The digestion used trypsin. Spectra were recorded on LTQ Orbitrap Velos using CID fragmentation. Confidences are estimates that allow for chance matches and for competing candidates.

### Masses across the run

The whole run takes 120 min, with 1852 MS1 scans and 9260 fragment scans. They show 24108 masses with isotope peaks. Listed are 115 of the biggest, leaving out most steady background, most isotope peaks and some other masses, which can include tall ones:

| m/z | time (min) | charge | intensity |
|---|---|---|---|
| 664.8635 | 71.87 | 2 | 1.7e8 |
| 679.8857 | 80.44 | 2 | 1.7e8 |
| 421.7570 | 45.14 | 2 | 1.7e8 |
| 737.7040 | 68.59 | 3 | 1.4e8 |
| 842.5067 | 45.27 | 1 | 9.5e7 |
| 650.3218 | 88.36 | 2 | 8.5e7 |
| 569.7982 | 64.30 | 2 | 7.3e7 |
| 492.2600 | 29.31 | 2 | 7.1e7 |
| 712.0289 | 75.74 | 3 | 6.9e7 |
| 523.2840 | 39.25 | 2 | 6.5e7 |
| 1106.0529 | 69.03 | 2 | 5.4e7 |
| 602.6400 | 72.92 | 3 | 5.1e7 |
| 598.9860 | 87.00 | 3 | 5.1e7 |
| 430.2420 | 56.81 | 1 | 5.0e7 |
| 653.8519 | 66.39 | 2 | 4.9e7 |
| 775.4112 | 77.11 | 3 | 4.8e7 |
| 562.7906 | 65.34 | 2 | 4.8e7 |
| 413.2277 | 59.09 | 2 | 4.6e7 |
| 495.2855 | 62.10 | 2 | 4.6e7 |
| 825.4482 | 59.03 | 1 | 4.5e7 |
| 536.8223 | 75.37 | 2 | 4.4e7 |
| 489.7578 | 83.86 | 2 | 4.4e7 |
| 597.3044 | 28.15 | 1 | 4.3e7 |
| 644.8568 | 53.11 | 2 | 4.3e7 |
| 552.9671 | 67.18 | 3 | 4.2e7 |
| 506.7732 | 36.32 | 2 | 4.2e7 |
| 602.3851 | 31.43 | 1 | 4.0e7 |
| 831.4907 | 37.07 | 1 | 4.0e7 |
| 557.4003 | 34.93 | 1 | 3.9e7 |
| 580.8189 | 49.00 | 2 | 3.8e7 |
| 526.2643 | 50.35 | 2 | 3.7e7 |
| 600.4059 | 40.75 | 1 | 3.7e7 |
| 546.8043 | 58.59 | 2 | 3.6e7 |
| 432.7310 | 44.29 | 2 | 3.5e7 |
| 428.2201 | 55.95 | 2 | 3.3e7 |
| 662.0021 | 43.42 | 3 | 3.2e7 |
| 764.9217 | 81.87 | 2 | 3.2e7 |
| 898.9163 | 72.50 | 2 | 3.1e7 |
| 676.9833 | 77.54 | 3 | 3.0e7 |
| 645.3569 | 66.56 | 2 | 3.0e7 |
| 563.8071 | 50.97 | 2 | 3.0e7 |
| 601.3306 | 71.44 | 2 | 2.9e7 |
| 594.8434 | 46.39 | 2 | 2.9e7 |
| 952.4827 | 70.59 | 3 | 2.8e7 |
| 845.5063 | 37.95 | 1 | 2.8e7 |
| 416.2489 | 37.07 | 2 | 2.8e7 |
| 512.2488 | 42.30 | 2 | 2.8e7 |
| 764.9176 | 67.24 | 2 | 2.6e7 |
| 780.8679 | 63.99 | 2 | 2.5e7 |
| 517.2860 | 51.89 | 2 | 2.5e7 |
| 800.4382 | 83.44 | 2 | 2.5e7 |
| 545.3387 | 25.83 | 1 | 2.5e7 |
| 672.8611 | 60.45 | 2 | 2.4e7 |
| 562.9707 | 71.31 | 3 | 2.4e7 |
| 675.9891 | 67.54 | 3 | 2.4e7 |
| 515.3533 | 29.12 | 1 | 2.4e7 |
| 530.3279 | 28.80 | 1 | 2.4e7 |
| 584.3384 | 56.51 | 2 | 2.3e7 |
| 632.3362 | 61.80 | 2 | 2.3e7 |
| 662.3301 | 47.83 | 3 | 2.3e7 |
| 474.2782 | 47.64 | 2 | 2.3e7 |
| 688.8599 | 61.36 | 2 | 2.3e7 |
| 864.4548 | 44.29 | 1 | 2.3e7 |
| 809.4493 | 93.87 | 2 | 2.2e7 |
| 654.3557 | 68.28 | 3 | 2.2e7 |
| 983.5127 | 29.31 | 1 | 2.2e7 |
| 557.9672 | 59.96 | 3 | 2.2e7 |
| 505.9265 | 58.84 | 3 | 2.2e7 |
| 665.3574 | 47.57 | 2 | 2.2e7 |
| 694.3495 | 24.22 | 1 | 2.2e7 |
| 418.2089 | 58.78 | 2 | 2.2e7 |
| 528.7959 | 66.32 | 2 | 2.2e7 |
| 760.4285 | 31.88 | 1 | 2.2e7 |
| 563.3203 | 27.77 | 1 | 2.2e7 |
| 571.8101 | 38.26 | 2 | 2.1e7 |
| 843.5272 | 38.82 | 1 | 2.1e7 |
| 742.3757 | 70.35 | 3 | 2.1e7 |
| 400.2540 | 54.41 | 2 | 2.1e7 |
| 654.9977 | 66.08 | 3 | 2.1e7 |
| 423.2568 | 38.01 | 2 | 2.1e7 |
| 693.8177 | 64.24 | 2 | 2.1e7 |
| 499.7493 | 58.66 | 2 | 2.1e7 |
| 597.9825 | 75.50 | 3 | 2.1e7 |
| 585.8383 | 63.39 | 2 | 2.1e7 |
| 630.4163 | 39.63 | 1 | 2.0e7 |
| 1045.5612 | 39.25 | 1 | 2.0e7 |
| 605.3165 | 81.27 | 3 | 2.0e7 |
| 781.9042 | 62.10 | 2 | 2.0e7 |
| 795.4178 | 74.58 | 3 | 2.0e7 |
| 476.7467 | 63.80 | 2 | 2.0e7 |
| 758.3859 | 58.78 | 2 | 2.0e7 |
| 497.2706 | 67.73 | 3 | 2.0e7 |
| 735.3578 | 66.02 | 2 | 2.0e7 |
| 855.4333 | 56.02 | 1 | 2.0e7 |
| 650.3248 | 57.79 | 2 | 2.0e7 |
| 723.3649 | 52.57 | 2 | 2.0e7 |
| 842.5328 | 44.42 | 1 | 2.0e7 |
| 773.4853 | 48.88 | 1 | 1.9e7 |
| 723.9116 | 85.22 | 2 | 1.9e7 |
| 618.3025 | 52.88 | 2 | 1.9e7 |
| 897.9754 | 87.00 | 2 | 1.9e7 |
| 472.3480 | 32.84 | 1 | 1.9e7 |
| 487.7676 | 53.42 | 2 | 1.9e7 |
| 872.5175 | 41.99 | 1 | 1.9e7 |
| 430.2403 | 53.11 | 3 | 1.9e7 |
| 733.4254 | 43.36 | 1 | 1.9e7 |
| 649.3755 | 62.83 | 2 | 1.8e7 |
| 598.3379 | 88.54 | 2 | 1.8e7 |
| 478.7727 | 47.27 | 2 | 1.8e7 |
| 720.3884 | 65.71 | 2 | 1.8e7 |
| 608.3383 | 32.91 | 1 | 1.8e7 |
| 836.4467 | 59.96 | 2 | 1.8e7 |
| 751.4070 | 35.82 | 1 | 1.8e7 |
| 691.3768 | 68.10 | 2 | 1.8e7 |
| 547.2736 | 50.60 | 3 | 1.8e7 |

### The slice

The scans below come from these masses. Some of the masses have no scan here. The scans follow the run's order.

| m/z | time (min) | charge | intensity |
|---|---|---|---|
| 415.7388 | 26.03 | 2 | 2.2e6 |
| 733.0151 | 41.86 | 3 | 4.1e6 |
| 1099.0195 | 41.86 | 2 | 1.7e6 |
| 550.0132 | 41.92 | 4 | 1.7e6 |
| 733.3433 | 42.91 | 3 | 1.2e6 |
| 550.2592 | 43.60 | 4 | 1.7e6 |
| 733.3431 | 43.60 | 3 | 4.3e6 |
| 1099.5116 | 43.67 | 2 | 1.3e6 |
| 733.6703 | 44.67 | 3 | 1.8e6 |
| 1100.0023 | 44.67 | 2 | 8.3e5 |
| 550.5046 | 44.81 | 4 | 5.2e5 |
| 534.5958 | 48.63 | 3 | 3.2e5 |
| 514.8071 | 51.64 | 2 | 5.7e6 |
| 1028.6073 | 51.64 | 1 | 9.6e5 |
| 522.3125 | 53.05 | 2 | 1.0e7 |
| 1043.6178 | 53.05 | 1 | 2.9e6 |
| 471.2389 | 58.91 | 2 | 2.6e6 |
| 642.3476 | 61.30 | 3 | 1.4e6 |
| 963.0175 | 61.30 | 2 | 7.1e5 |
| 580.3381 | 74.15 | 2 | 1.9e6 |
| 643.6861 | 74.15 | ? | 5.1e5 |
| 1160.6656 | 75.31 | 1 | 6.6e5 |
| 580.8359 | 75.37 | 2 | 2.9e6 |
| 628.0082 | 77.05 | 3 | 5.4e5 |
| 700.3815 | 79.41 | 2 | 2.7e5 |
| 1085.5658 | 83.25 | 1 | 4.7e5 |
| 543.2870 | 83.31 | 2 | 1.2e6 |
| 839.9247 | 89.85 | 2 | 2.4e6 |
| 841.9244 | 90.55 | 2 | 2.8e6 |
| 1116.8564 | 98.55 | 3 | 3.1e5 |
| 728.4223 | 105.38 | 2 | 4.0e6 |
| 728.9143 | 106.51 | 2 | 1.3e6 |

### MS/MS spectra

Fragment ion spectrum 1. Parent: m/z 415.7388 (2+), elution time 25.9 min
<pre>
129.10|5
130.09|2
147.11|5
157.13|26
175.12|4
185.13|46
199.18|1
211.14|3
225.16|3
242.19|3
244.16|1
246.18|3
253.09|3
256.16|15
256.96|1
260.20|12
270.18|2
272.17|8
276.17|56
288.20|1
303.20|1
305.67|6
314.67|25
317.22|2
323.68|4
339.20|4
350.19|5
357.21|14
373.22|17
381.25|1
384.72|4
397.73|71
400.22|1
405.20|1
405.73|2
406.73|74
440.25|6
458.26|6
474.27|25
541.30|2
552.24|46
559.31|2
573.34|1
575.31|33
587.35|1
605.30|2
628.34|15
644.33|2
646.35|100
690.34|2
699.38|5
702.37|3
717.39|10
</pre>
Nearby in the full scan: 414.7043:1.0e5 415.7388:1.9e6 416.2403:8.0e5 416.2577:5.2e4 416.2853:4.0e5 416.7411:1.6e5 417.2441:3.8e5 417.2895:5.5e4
What each peak is:
ion	m/z
y1	175.12
y2	272.17
y3	373.22
y4	474.27
y5	575.31
y6	646.35
y6²⁺	323.68
y7	717.39
b2	185.13
b3	256.16
b4	357.21
b5	458.26
b6	559.31
y6-H2O	628.34
y6-H2O²⁺	314.67
y7-H2O	699.38
y7-H2O²⁺	350.19
b4-H2O	339.20
b5-H2O	440.25
b6-H2O	541.30
a2	157.13
p-H2O²⁺	406.73
Top candidate: IAATTTPR 0.99

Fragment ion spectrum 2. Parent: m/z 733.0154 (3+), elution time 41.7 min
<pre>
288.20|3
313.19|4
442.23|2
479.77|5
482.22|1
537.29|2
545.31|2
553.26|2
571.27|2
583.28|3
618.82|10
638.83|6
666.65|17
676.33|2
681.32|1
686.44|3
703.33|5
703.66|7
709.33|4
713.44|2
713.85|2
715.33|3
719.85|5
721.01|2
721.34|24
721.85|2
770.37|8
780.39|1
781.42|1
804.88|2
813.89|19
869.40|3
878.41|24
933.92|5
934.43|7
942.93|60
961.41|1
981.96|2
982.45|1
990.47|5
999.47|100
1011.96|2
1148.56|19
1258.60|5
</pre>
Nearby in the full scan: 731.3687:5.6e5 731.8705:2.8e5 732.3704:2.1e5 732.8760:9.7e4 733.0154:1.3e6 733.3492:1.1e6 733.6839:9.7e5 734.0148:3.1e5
What each peak is:
ion	m/z
y4	545.31
y7²⁺	479.77
y8²⁺	537.29
y9²⁺	618.82
y10²⁺	676.33
y11²⁺	719.85
y12²⁺	770.37
y13²⁺	813.89
y14²⁺	878.41
y15²⁺	942.93
y16²⁺	999.47
y16³⁺	666.65
y17³⁺	709.33
b3	313.19
b4	442.23
b5	571.27
b9	961.41
b17²⁺	1011.96
y13-H2O²⁺	804.88
y14-H2O²⁺	869.40
y15-H2O²⁺	933.92
y16-H2O²⁺	990.47
b5-H2O	553.26
y15-H2O²⁺+i	934.43
Top candidate: AQIEESTSDYDREKLQER 0.99

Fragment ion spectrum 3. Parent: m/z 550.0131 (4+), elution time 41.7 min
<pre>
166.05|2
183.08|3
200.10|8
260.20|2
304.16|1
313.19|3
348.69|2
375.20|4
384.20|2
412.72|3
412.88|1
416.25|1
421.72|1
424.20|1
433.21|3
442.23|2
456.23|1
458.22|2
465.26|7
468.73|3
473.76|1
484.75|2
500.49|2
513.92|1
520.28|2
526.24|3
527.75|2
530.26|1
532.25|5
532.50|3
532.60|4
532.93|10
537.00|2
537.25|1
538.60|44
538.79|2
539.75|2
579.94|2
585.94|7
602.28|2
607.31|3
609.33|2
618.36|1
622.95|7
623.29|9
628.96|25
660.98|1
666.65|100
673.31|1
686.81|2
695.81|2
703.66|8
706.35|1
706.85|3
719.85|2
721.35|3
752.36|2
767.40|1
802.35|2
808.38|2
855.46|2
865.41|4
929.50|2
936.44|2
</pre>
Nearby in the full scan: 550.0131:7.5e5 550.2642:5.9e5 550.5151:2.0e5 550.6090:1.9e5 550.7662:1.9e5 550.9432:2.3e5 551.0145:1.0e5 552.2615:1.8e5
Same neutral mass as scan 2, at another charge and at about the same time. Shared peaks include that scan's b3, b4, y11²⁺ and y16³⁺.
What each peak is:
ion	m/z
y2	304.16
y9³⁺	412.88
y11²⁺	719.85
y12³⁺	513.92
y14³⁺	585.94
y15³⁺	628.96
y16³⁺	666.65
y17⁴⁺	532.25
b2	200.10
b3	313.19
b4	442.23
b2-NH3	183.08
y17⁴⁺+i	532.50
Top candidate: AQIEESTSDYDREKLQER 0.90

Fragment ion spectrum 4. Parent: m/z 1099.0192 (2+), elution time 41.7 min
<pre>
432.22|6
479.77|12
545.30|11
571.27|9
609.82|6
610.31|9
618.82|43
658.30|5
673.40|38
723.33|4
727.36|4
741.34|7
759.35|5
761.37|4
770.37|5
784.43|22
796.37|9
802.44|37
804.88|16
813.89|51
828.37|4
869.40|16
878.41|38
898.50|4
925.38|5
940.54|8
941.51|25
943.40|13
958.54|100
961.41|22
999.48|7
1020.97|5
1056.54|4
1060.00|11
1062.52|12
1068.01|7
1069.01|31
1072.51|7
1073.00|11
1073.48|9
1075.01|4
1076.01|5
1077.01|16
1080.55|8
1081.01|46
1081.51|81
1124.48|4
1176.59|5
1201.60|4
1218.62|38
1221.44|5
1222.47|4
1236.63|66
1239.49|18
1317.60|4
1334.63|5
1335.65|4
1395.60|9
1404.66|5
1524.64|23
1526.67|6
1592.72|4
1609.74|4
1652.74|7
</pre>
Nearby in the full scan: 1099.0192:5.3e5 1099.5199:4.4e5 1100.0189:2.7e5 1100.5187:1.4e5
Same neutral mass as scan 2, at another charge and at about the same time. Recurring here: scan 2's b5, b9, y4, y9²⁺, y12²⁺, y13²⁺, y14²⁺ and y16²⁺.
What each peak is:
ion	m/z
y3	432.22
y4	545.30
y5	673.40
y6	802.44
y7	958.54
y9	1236.63
y9²⁺	618.82
y12²⁺	770.37
y13²⁺	813.89
y14²⁺	878.41
y16²⁺	999.48
b5	571.27
b6	658.30
b7	759.35
b9	961.41
b10	1124.48
b11	1239.49
b12	1395.60
b13	1524.64
b14	1652.74
y6-H2O	784.43
y7-H2O	940.54
y7-NH3	941.51
y8-NH3	1056.54
y9-H2O	1218.62
y9-H2O²⁺	609.82
y9-NH3²⁺	610.31
y10-NH3	1334.63
y12-H2O²⁺	761.37
y13-NH3	1609.74
y13-H2O²⁺	804.88
y14-H2O²⁺	869.40
b7-H2O	741.34
b8-H2O	828.37
b9-H2O	943.40
b11-NH3	1222.47
Top candidate: AQIEESTSDYDREKLQER 0.99

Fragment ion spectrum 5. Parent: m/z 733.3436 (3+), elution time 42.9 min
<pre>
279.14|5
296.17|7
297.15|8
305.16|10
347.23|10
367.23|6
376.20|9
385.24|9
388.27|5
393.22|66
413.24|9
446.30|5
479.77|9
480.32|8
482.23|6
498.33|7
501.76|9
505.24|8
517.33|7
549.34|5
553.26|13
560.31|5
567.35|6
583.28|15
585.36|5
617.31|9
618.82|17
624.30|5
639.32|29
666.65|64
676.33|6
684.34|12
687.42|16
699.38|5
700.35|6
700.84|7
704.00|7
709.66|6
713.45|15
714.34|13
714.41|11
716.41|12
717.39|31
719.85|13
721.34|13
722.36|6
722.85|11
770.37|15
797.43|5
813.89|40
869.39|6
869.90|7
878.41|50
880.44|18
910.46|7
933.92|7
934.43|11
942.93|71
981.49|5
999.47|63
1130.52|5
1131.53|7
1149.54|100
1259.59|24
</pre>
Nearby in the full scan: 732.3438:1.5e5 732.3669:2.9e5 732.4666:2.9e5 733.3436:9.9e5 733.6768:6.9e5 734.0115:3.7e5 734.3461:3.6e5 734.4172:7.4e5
Against scan 2, the neutral mass is about 0.98 Da heavier. Shared peaks include scan 2's y10²⁺, y11²⁺, y12²⁺, y13²⁺, y14²⁺, y15²⁺, y16²⁺ and y16³⁺. Shifted by that mass, divided by the ion's charge: scan 2's y17³⁺ to 709.66.
What each peak is:
ion	m/z
y7²⁺	479.77
y9²⁺	618.82
y10²⁺	676.33
y11²⁺	719.85
y12²⁺	770.37
y13²⁺	813.89
y14²⁺	878.41
y15²⁺	942.93
y16²⁺	999.47
y16³⁺	666.65
y17³⁺	709.66
y14-H2O²⁺	869.39
y14-NH3²⁺	869.90
y15-H2O²⁺	933.92
y15-H2O²⁺+i	934.43
Top candidate: AQ(deam)IEESTSDYDREKLQER 0.70 / AQIEESTSDYDREKLQER at M+1 0.25

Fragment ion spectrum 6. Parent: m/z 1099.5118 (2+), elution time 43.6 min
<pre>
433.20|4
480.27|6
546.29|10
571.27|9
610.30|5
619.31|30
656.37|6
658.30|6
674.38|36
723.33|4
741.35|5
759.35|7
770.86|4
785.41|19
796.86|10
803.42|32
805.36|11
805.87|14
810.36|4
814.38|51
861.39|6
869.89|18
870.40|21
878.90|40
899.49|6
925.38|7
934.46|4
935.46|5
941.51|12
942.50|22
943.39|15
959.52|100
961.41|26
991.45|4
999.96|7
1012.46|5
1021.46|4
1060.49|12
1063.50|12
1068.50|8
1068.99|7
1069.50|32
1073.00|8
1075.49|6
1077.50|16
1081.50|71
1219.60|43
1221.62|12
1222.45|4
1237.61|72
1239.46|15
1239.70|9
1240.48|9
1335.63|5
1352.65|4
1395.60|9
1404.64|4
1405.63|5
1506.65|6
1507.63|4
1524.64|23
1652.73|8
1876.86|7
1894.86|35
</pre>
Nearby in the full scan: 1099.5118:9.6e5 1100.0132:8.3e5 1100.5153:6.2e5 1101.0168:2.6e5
Against scan 2, the neutral mass is about 0.98 Da heavier. Shared peaks include scan 2's b5 and b9. Moved by the same mass, divided by the ion's charge: scan 2's b17²⁺ to 1012.46, y4 to 546.29, y9²⁺ to 619.31, y12²⁺ to 770.86, y13²⁺ to 814.38.
What each peak is:
ion	m/z
y3	433.20
y4	546.29
y5	674.38
y6	803.42
y7	959.52
y9	1237.61
y9²⁺	619.31
y10	1352.65
y12²⁺	770.86
y13²⁺	814.38
y14²⁺	878.90
y16²⁺	999.96
b5	571.27
b6	658.30
b7	759.35
b9	961.41
b12	1395.60
b13	1524.64
b14	1652.73
b16	1894.86
b17²⁺	1012.46
y5-H2O	656.37
y6-H2O	785.41
y7-H2O	941.51
y7-NH3	942.50
y9-H2O	1219.60
y9-H2O²⁺	610.30
y13-NH3²⁺	805.87
y14-H2O²⁺	869.89
y16-NH3²⁺	991.45
b9-H2O	943.39
b16-H2O	1876.86
y14-H2O²⁺+i	870.40
Top candidate: AQIEESTSDYDREKLQ(deam)ER 0.98

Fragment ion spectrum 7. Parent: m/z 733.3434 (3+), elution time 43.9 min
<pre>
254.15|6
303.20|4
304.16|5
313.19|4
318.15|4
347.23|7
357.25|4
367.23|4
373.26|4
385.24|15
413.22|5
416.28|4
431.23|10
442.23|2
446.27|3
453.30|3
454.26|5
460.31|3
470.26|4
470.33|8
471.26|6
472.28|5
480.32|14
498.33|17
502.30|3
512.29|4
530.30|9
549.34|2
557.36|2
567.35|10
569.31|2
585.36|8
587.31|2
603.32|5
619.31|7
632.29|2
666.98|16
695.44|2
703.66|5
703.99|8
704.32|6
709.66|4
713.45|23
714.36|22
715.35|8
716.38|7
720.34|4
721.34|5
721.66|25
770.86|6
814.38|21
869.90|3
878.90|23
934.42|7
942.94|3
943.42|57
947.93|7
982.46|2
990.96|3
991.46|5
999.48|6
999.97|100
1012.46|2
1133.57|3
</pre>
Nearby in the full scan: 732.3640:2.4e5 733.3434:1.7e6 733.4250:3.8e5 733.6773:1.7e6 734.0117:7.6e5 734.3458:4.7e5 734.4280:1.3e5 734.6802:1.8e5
The same neutral mass as scan 6, in a different charge state and at about the same time. Shared peaks include scan 6's b17²⁺, y9²⁺, y12²⁺, y13²⁺, y14²⁺ and y16²⁺.
What each peak is:
ion	m/z
y2	304.16
y9²⁺	619.31
y11²⁺	720.34
y12²⁺	770.86
y13²⁺	814.38
y14²⁺	878.90
y15²⁺	943.42
y16²⁺	999.97
y16³⁺	666.98
y17³⁺	709.66
b3	313.19
b4	442.23
b16²⁺	947.93
b17²⁺	1012.46
y7-H2O²⁺	471.26
y14-H2O²⁺	869.90
y15-H2O²⁺	934.42
y16-H2O²⁺	990.96
y16-NH3²⁺	991.46
Top candidate: AQIEESTSDYDREKLQ(deam)ER 0.95

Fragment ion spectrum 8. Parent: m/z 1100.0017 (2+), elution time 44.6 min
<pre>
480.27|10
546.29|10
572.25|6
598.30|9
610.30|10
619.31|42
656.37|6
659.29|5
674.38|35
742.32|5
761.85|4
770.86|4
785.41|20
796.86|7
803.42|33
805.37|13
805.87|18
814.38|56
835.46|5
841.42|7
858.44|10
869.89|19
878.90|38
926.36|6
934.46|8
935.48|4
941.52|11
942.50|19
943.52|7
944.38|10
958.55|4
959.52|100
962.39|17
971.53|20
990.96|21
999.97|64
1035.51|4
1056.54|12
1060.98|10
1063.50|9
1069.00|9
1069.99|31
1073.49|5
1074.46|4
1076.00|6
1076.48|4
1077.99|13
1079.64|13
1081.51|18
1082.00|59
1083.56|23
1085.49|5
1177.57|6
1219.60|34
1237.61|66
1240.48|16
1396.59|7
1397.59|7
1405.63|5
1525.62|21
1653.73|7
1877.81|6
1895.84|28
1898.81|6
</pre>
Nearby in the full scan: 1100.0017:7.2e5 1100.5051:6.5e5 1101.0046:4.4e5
Compared with scan 6, the neutral mass is about 0.98 Da heavier. Shared peaks include that scan's y6, y7, y9, y9²⁺, y12²⁺, y13²⁺, y14²⁺ and y16²⁺. Moved by the same mass: scan 6's b5 to 572.25, b6 to 659.29, b9 to 962.39, b12 to 1396.59, b13 to 1525.62.
What each peak is:
ion	m/z
y4	546.29
y5	674.38
y6	803.42
y7	959.52
y9	1237.61
y9²⁺	619.31
y12²⁺	770.86
y13²⁺	814.38
y14²⁺	878.90
y16²⁺	999.97
b5	572.25
b6	659.29
b9	962.39
b11	1240.48
b12	1396.59
b13	1525.62
b14	1653.73
b16	1895.84
y5-H2O	656.37
y6-H2O	785.41
y7-H2O	941.52
y7-NH3	942.50
y8-H2O	1056.54
y9-H2O	1219.60
y9-H2O²⁺	610.30
y13-H2O²⁺	805.37
y13-NH3²⁺	805.87
y14-H2O²⁺	869.89
y16-H2O²⁺	990.96
b7-H2O	742.32
b9-H2O	944.38
b12+i	1397.59
Top candidate: AQ(deam)IEESTSDYDREKLQ(deam)ER 0.98

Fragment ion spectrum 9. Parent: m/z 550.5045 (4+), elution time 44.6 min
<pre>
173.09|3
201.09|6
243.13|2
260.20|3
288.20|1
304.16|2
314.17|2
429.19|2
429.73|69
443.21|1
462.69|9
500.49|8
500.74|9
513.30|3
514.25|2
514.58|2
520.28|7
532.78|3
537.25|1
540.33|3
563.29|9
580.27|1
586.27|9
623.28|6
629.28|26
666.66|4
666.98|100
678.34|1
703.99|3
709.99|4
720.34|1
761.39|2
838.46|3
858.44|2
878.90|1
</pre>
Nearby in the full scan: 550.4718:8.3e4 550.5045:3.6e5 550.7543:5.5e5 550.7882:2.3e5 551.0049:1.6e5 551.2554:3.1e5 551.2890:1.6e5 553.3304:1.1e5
Against scan 7, this peptide measures about 0.98 Da heavier. Shared peaks include that scan's y2, y11²⁺, y14²⁺ and y16³⁺. Moved by the same mass, divided by the ion's charge: scan 7's b3 to 314.17, b4 to 443.21, y17³⁺ to 709.99.
What each peak is:
ion	m/z
y2	304.16
y11²⁺	720.34
y12³⁺	514.25
y14²⁺	878.90
y14³⁺	586.27
y15³⁺	629.28
y16³⁺	666.98
y16⁴⁺	500.49
y17³⁺	709.99
b2	201.09
b3	314.17
b4	443.21
a2	173.09
int Q(deam)I	243.13
y16⁴⁺+i	500.74
y12³⁺+i	514.58
Top candidate: AQ(deam)IEESTSDYDREKLQ(deam)ER 0.85

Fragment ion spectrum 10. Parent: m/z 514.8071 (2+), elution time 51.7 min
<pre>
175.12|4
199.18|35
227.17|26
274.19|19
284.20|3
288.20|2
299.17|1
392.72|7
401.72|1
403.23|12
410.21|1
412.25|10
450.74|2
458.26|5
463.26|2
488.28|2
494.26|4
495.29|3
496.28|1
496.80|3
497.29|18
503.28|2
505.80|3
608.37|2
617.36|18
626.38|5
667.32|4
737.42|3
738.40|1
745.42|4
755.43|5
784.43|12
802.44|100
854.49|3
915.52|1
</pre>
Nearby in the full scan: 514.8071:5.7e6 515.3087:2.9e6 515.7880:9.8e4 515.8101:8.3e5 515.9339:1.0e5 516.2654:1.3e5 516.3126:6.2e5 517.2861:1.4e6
What each peak is:
ion	m/z
y1	175.12
y2	274.19
y3	403.23
y5	617.36
y6	745.42
y7	802.44
y7²⁺	401.72
y8	915.52
y8²⁺	458.26
b2	227.17
b3	284.20
b4	412.25
b6	626.38
b7	755.43
b8	854.49
y7-H2O	784.43
y7-H2O²⁺	392.72
b5-H2O	495.29
b5-NH3	496.28
b6-H2O	608.37
b7-H2O	737.42
b7-NH3	738.40
a2	199.18
p-H2O²⁺	505.80
int IGQ	299.17
Top candidate: LIGQTIQ(deam)VR 0.99

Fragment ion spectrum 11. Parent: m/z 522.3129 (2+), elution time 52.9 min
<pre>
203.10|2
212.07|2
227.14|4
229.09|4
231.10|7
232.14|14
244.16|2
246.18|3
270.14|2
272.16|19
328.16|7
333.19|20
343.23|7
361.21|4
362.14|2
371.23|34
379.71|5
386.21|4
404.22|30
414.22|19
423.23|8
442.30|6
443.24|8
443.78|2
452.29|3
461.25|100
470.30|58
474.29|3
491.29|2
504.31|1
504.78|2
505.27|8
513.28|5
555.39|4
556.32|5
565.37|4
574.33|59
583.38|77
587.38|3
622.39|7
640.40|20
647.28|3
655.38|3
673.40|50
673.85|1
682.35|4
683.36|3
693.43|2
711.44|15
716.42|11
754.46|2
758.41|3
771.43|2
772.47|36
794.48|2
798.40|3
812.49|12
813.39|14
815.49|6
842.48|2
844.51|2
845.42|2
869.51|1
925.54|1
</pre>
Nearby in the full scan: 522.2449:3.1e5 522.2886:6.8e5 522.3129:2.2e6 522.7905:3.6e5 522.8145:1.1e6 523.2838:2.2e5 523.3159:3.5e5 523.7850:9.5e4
What each peak is:
ion	m/z
y2	232.14
y3	333.19
y4	404.22
y5	461.25
y6	574.33
y7	673.40
y8	772.47
b3	272.16
b4	371.23
b5	470.30
b6	583.38
b7	640.40
b8	711.44
b9	812.49
b10	869.51
y4-H2O	386.21
y5-H2O	443.24
y6-H2O	556.32
y7-H2O	655.38
y8-H2O	754.46
y10-NH3	925.54
b5-H2O	452.29
b6-H2O	565.37
b7-H2O	622.39
b8-H2O	693.43
b9-H2O	794.48
a3	244.16
a4	343.23
a5	442.30
a6	555.39
Top candidate: TGIVVIGATGR 0.99

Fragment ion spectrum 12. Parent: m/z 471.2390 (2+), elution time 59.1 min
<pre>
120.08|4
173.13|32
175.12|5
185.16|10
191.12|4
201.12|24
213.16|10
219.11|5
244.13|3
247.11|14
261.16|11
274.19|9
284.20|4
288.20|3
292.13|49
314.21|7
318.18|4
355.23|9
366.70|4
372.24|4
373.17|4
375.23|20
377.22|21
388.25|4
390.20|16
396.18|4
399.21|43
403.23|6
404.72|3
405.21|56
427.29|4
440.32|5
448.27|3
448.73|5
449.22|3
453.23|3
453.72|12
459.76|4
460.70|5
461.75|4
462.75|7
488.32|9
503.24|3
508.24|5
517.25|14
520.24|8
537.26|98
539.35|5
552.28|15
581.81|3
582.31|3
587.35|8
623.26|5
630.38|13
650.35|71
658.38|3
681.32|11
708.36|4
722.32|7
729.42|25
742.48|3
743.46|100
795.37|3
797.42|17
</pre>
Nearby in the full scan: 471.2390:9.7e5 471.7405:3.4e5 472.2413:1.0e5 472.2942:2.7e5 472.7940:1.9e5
What each peak is:
ion	m/z
y2	261.16
y3	390.20
y4	537.26
y5	650.35
y6	797.42
y6²⁺	399.21
b3	292.13
b4	405.21
b5	552.28
b6	681.32
b7	795.37
y2-NH3	244.13
y3-NH3	373.17
y4-NH3	520.24
a4	377.22
int GFI	318.18
imm F	120.08
Top candidate: SGFIFENK 0.99

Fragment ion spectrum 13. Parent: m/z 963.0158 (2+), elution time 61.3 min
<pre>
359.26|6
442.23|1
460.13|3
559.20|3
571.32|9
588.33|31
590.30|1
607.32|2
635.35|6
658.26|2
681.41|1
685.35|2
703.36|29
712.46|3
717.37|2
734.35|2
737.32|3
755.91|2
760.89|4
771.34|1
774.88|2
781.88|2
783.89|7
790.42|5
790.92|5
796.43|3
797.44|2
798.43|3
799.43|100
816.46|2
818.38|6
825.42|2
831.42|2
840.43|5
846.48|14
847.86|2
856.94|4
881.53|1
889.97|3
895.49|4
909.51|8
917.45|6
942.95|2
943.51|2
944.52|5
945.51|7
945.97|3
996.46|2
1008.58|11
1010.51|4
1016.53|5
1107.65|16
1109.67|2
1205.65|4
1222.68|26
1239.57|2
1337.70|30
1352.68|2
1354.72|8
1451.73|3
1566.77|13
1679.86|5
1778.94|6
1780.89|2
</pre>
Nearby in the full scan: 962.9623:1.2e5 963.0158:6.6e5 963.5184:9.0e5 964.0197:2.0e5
What each peak is:
ion	m/z
y3	359.26
y6	588.33
y7	703.36
y8	818.38
y9	917.45
y10	1016.53
y13	1354.72
y14²⁺	755.91
y15²⁺	799.43
y16²⁺	856.94
b5	571.32
b7	796.43
b8	909.51
b9	1008.58
b10	1107.65
b11	1222.68
b12	1337.70
b15	1566.77
b15²⁺	783.89
b16	1679.86
b16²⁺	840.43
b17	1778.94
b17²⁺	889.97
y7-H2O	685.35
y15-H2O²⁺	790.42
y15-NH3²⁺	790.92
b11-NH3	1205.65
b14-H2O²⁺	717.37
b15-H2O²⁺	774.88
b16-H2O²⁺	831.42
Top candidate: VIDSRPQIVVDDGGDLVK 0.99

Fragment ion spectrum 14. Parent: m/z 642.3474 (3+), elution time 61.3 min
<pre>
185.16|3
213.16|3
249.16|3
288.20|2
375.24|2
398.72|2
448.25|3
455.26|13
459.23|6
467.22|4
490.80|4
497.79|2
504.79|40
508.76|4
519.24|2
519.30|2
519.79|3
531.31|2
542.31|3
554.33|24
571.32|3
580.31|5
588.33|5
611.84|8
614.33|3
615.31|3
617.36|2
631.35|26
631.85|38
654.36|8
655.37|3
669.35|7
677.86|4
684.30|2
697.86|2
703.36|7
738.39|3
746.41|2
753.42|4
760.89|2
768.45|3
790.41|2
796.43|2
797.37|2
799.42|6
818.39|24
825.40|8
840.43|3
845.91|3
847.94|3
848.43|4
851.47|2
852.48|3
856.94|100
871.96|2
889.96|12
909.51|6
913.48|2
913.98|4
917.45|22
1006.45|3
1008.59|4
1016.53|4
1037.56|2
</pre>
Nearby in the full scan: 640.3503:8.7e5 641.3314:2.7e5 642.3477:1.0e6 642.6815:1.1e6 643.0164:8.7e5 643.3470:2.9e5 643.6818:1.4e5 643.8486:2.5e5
The same neutral mass as scan 13, in a different charge state and at about the same time. Recurring here: that scan's b17²⁺, y6, y7, y8, y9, y10, y15²⁺ and y16²⁺.
What each peak is:
ion	m/z
y5	531.31
y6	588.33
y7	703.36
y8	818.39
y9	917.45
y9²⁺	459.23
y10	1016.53
y10²⁺	508.76
y13²⁺	677.86
y15²⁺	799.42
y16²⁺	856.94
y17²⁺	913.48
b2	213.16
b5	571.32
b7	796.43
b7²⁺	398.72
b8	909.51
b8²⁺	455.26
b9	1008.59
b9²⁺	504.79
b10²⁺	554.33
b11²⁺	611.84
b12²⁺	669.35
b13²⁺	697.86
b16²⁺	840.43
b17²⁺	889.96
y16-H2O²⁺	847.94
y16-NH3²⁺	848.43
a2	185.16
y17²⁺+i	913.98
Top candidate: VIDSRPQIVVDDGGDLVK 0.99

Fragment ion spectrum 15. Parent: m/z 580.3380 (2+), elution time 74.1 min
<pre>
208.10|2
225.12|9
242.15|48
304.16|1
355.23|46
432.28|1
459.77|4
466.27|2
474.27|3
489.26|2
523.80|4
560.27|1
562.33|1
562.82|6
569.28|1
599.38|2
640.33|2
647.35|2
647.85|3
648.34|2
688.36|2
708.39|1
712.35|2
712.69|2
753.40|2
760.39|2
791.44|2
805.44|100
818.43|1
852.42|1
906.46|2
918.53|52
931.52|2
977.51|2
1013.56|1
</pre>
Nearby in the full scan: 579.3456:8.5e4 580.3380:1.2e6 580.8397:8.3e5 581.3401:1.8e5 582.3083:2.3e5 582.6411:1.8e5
What each peak is:
ion	m/z
y4	432.28
y6	708.39
y7	805.44
y8	918.53
y8²⁺	459.77
y9²⁺	523.80
b2	242.15
b3	355.23
b9	1013.56
b2-NH3	225.12
Top candidate: IQIPFETAIK 0.99

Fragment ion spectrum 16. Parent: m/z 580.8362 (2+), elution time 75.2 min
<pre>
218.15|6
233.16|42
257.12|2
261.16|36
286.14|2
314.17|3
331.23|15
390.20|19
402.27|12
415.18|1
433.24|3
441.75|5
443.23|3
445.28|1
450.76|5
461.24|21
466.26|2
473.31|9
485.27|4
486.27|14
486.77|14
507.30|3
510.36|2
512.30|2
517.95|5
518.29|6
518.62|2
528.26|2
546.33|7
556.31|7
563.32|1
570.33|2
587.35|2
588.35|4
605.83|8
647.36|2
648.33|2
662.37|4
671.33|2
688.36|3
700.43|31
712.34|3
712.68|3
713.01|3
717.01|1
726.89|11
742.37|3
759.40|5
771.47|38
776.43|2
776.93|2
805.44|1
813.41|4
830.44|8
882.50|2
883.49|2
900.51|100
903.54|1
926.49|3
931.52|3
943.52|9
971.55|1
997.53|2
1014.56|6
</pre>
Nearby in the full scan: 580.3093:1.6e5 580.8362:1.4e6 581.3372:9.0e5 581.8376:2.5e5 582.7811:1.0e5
What each peak is:
ion	m/z
y2	218.15
y3	331.23
y4	402.27
y5	473.31
y6	587.35
y7	700.43
y8	771.47
y9	900.51
y9²⁺	450.76
y10²⁺	507.30
b2	261.16
b3	390.20
b4	461.24
b6	688.36
b7	759.40
b8	830.44
b9	943.52
b10	1014.56
y9-H2O	882.50
y9-H2O²⁺	441.75
b4-H2O	443.23
b5-H2O	556.31
b6-NH3	671.33
b7-NH3	742.37
b8-NH3	813.41
b9-NH3	926.49
b10-NH3	997.53
a2	233.16
a4	433.24
int NAA	257.12
int LEA	314.17
Top candidate: FLEALNAALAK 0.99

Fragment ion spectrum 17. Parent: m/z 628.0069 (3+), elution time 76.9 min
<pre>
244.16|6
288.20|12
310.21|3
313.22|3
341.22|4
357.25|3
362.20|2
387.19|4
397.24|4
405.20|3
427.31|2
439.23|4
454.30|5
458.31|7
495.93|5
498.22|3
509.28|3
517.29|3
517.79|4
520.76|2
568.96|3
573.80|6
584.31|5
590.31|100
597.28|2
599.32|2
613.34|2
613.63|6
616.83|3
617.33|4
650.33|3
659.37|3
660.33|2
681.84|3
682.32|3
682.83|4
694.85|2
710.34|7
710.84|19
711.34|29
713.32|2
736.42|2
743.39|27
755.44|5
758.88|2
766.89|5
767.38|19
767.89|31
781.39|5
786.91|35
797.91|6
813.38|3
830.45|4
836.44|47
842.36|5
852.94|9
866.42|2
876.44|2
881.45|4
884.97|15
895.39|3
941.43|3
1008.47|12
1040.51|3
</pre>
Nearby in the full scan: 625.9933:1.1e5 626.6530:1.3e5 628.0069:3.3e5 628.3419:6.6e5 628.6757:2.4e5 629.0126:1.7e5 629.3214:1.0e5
What each peak is:
ion	m/z
y2	288.20
y5	659.37
y8²⁺	509.28
y9²⁺	573.80
y12²⁺	743.39
y13²⁺	786.91
y14²⁺	836.44
y15²⁺	884.97
y15³⁺	590.31
b3	310.21
b4	397.24
b7	736.42
b14²⁺	797.91
Top candidate: LPVSPLEETEKLEQ(deam)LR 0.98

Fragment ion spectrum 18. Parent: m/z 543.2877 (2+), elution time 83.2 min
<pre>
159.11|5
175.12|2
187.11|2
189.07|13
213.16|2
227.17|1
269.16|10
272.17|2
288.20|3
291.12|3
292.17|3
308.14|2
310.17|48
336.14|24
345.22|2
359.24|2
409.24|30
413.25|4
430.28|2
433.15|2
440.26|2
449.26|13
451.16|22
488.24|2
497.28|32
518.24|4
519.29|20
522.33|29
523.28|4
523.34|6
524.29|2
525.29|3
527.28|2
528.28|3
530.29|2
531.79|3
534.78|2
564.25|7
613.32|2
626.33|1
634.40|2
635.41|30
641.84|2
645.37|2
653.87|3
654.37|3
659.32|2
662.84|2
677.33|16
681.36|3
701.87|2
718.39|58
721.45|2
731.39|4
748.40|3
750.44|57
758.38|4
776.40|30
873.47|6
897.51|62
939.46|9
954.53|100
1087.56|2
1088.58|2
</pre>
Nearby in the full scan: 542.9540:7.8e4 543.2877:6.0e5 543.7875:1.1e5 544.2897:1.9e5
What each peak is:
ion	m/z
y2	310.17
y3	409.24
y4	522.33
y5	635.41
y6	750.44
y7	897.51
y7²⁺	449.26
y8	954.53
b2	189.07
b3	336.14
b4	451.16
b5	564.25
b6	677.33
b7	776.40
b8	939.46
y2-H2O	292.17
b4-H2O	433.15
b6-H2O	659.32
a3	308.14
p-NH3²⁺	534.78
int LV	213.16
int LL	227.17
Top candidate: MGFDLLVYK 0.99

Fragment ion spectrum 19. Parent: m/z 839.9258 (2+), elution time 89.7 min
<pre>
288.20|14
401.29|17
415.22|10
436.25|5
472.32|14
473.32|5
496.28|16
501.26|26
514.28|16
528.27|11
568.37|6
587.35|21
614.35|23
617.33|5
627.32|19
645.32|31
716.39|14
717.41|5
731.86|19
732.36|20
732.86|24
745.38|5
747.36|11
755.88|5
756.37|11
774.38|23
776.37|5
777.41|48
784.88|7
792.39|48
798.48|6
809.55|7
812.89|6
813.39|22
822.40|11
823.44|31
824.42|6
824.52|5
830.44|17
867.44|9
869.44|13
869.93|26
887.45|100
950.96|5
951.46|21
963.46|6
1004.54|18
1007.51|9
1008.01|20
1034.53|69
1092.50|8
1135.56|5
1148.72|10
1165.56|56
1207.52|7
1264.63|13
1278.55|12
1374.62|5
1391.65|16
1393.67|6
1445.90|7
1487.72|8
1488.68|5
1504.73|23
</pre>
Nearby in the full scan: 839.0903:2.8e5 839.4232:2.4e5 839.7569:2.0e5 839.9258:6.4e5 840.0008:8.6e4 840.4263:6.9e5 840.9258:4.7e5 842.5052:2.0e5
What each peak is:
ion	m/z
y2	288.20
y3	401.29
y4	472.32
y5	587.35
y6	716.39
y7	830.44
y8	887.45
y9	1034.53
y10	1165.56
y11	1264.63
y12	1393.67
y13²⁺	732.86
b4	415.22
b5	514.28
b6	645.32
b7	792.39
b9	963.46
b10	1092.50
b11	1207.52
b12	1278.55
b13	1391.65
b14	1504.73
y8-H2O	869.44
b5-H2O	496.28
b6-H2O	627.32
b7-H2O	774.38
b13-NH3	1374.62
a6	617.33
Top candidate: TLAEVMFGNEDALIR 0.99

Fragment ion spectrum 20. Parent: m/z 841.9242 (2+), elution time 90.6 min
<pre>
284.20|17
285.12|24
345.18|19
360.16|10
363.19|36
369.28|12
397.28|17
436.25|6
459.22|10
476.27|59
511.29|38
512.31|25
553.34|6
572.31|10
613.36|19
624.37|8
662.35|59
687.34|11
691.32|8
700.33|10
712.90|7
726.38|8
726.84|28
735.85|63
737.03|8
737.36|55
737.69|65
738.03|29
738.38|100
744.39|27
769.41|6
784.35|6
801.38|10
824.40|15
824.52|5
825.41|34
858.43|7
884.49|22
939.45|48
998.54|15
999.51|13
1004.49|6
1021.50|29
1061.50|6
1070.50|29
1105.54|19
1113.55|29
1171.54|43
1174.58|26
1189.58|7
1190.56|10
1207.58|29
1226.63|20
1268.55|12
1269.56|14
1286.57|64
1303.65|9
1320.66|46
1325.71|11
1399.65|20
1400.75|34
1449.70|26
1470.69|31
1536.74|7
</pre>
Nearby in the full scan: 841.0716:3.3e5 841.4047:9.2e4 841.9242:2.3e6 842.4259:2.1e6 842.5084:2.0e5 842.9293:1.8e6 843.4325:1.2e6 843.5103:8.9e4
What each peak is:
ion	m/z
y3	363.19
y4	476.27
y5	662.35
y6	825.41
y7	939.45
y8	1070.50
y9	1171.54
y10	1286.57
y11	1399.65
y11²⁺	700.33
y12	1470.69
y12²⁺	735.85
b3	284.20
b4	397.28
b5	512.31
b6	613.36
b7	744.39
b8	858.43
b9	1021.50
b10	1207.58
b11	1320.66
b12	1449.70
b13	1536.74
y3-H2O	345.18
y10-H2O	1268.55
y11-H2O²⁺	691.32
y12-H2O²⁺	726.84
b7-H2O	726.38
b10-NH3	1190.56
b11-NH3	1303.65
a4	369.28
y10-H2O+i	1269.56
Top candidate: LVALDTMNYWIESK 0.99

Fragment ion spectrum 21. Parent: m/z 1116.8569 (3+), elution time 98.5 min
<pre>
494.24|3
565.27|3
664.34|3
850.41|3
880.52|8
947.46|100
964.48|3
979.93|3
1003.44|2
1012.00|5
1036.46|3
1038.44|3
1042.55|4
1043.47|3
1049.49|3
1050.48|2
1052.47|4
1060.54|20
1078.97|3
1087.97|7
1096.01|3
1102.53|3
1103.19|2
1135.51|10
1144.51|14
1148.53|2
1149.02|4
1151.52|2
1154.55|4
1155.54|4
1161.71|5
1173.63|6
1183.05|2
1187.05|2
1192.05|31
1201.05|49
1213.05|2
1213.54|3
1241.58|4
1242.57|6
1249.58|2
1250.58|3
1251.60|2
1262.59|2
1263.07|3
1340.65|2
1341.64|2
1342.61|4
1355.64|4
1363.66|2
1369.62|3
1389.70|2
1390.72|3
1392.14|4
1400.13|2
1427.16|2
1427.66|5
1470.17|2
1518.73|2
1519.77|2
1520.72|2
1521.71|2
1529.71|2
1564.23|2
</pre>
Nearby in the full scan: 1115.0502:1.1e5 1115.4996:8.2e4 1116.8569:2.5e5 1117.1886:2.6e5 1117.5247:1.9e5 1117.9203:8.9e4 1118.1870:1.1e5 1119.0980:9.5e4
What each peak is:
ion	m/z
y4	494.24
y5	565.27
y6	664.34
y8	850.41
y9	947.46
y10	1060.54
y11	1173.63
y13	1389.70
y14	1518.73
y19²⁺	1049.49
b12	1151.52
b13	1250.58
b14	1363.66
b19²⁺	979.93
b21²⁺	1087.97
b22²⁺	1144.51
b23²⁺	1201.05
b24²⁺	1249.58
b26²⁺	1342.61
b27²⁺	1392.14
b28²⁺	1427.66
b30²⁺	1529.71
y21-H2O²⁺	1155.54
b21-H2O²⁺	1078.97
b22-H2O²⁺	1135.51
b23-H2O²⁺	1192.05
Top candidate: TLDPAGAADHAMVIGDMYESELLPGEVAGFDR at M+1 0.90

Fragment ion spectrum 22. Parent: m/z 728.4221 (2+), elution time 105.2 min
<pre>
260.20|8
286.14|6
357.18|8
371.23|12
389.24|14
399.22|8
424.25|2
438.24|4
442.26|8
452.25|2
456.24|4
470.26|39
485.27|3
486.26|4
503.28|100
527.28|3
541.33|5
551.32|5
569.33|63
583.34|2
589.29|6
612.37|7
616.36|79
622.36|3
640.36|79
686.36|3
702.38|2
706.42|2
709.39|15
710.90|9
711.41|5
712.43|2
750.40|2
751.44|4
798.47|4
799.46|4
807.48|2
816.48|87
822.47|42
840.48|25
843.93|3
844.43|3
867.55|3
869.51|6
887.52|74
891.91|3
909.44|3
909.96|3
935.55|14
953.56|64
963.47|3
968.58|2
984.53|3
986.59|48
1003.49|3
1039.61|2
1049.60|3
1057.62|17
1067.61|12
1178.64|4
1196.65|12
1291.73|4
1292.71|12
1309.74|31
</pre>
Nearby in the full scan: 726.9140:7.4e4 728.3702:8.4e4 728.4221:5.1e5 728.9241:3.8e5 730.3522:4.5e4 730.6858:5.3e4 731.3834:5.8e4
What each peak is:
ion	m/z
y2	260.20
y3	389.24
y4	503.28
y5	616.36
y7	816.48
y8	887.52
y9	986.59
y10	1057.62
b3	286.14
b4	399.22
b5	470.26
b6	569.33
b7	640.36
b9	840.48
b10	953.56
b11	1067.61
b12	1196.65
b13	1309.74
y3-H2O	371.23
y4-H2O	485.27
y4-NH3	486.26
y7-H2O	798.47
y8-H2O	869.51
y9-H2O	968.58
y10-H2O	1039.61
b5-H2O	452.25
b6-H2O	551.32
b7-H2O	622.36
b8-H2O	709.39
b9-H2O	822.47
b10-H2O	935.55
b11-H2O	1049.60
b12-H2O	1178.64
b13-H2O	1291.73
b13-NH3	1292.71
a5	442.26
a6	541.33
a7	612.37
int INE	357.18
Top candidate: GIDLAVASIINELK 0.99

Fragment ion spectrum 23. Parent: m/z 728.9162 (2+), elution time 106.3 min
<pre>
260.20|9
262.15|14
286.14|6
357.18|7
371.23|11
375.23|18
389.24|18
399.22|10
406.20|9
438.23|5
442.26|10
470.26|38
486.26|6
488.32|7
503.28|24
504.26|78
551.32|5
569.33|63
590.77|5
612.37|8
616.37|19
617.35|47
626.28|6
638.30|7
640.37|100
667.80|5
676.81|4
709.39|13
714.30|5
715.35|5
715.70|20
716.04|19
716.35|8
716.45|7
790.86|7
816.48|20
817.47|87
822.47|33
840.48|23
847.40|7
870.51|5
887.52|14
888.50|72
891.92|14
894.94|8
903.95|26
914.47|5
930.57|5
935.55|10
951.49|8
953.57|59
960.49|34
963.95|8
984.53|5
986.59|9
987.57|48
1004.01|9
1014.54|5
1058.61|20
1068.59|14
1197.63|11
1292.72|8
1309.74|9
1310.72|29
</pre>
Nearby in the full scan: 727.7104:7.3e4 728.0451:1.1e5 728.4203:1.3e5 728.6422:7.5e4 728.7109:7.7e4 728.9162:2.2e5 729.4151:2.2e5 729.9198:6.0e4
Against scan 22, this peptide measures about 0.99 Da heavier. The peaks in common include that scan's b4, b5, b6, b7, b9, b10, y2 and y3. Shifted by that mass: scan 22's b11 to 1068.59, b12 to 1197.63, b13 to 1310.72, y4 to 504.26, y5 to 617.35.
What each peak is:
ion	m/z
y2	260.20
y3	389.24
y4	504.26
y5	617.35
y7	817.47
y8	888.50
y9	987.57
y10	1058.61
b3	286.14
b4	399.22
b5	470.26
b6	569.33
b7	640.37
b9	840.48
b10	953.57
b11	1068.59
b12	1197.63
b13	1310.72
y3-H2O	371.23
y4-H2O	486.26
b6-H2O	551.32
b8-H2O	709.39
b9-H2O	822.47
b10-H2O	935.55
b13-H2O	1292.72
a5	442.26
a7	612.37
Top candidate: GIDLAVASIIN(deam)ELK 0.99

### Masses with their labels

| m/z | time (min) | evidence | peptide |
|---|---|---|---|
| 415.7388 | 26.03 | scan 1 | IAATTTPR |
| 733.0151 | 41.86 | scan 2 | AQIEESTSDYDREKLQER |
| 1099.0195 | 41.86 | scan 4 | AQIEESTSDYDREKLQER |
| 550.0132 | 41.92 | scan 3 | AQIEESTSDYDREKLQER |
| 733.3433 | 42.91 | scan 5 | AQ(deam)IEESTSDYDREKLQER (uncertain) |
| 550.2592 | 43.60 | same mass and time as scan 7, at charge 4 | AQIEESTSDYDREKLQ(deam)ER |
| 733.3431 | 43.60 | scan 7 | AQIEESTSDYDREKLQ(deam)ER |
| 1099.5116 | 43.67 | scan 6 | AQIEESTSDYDREKLQ(deam)ER |
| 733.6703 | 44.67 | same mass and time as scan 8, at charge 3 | AQ(deam)IEESTSDYDREKLQ(deam)ER |
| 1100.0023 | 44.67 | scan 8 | AQ(deam)IEESTSDYDREKLQ(deam)ER |
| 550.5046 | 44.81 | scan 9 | AQ(deam)IEESTSDYDREKLQ(deam)ER |
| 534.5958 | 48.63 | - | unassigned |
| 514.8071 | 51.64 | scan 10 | LIGQTIQ(deam)VR |
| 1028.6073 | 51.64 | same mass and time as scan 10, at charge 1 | LIGQTIQ(deam)VR |
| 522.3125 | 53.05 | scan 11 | TGIVVIGATGR |
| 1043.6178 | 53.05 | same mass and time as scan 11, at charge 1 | TGIVVIGATGR |
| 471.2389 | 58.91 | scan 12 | SGFIFENK |
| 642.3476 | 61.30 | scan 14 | VIDSRPQIVVDDGGDLVK |
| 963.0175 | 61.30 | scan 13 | VIDSRPQIVVDDGGDLVK |
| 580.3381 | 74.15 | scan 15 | IQIPFETAIK |
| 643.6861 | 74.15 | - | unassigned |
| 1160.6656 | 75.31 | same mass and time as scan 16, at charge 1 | FLEALNAALAK |
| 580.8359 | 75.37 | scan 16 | FLEALNAALAK |
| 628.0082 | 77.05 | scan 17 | LPVSPLEETEKLEQ(deam)LR |
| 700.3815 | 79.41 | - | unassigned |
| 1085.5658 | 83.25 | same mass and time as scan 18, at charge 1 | MGFDLLVYK |
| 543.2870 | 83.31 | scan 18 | MGFDLLVYK |
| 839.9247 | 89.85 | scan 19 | TLAEVMFGNEDALIR |
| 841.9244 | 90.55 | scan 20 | LVALDTMNYWIESK |
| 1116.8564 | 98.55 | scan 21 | TLDPAGAADHAMVIGDMYESELLPGEVAGFDR at M+1 |
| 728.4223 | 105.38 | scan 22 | GIDLAVASIINELK |
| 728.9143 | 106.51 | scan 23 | GIDLAVASIIN(deam)ELK |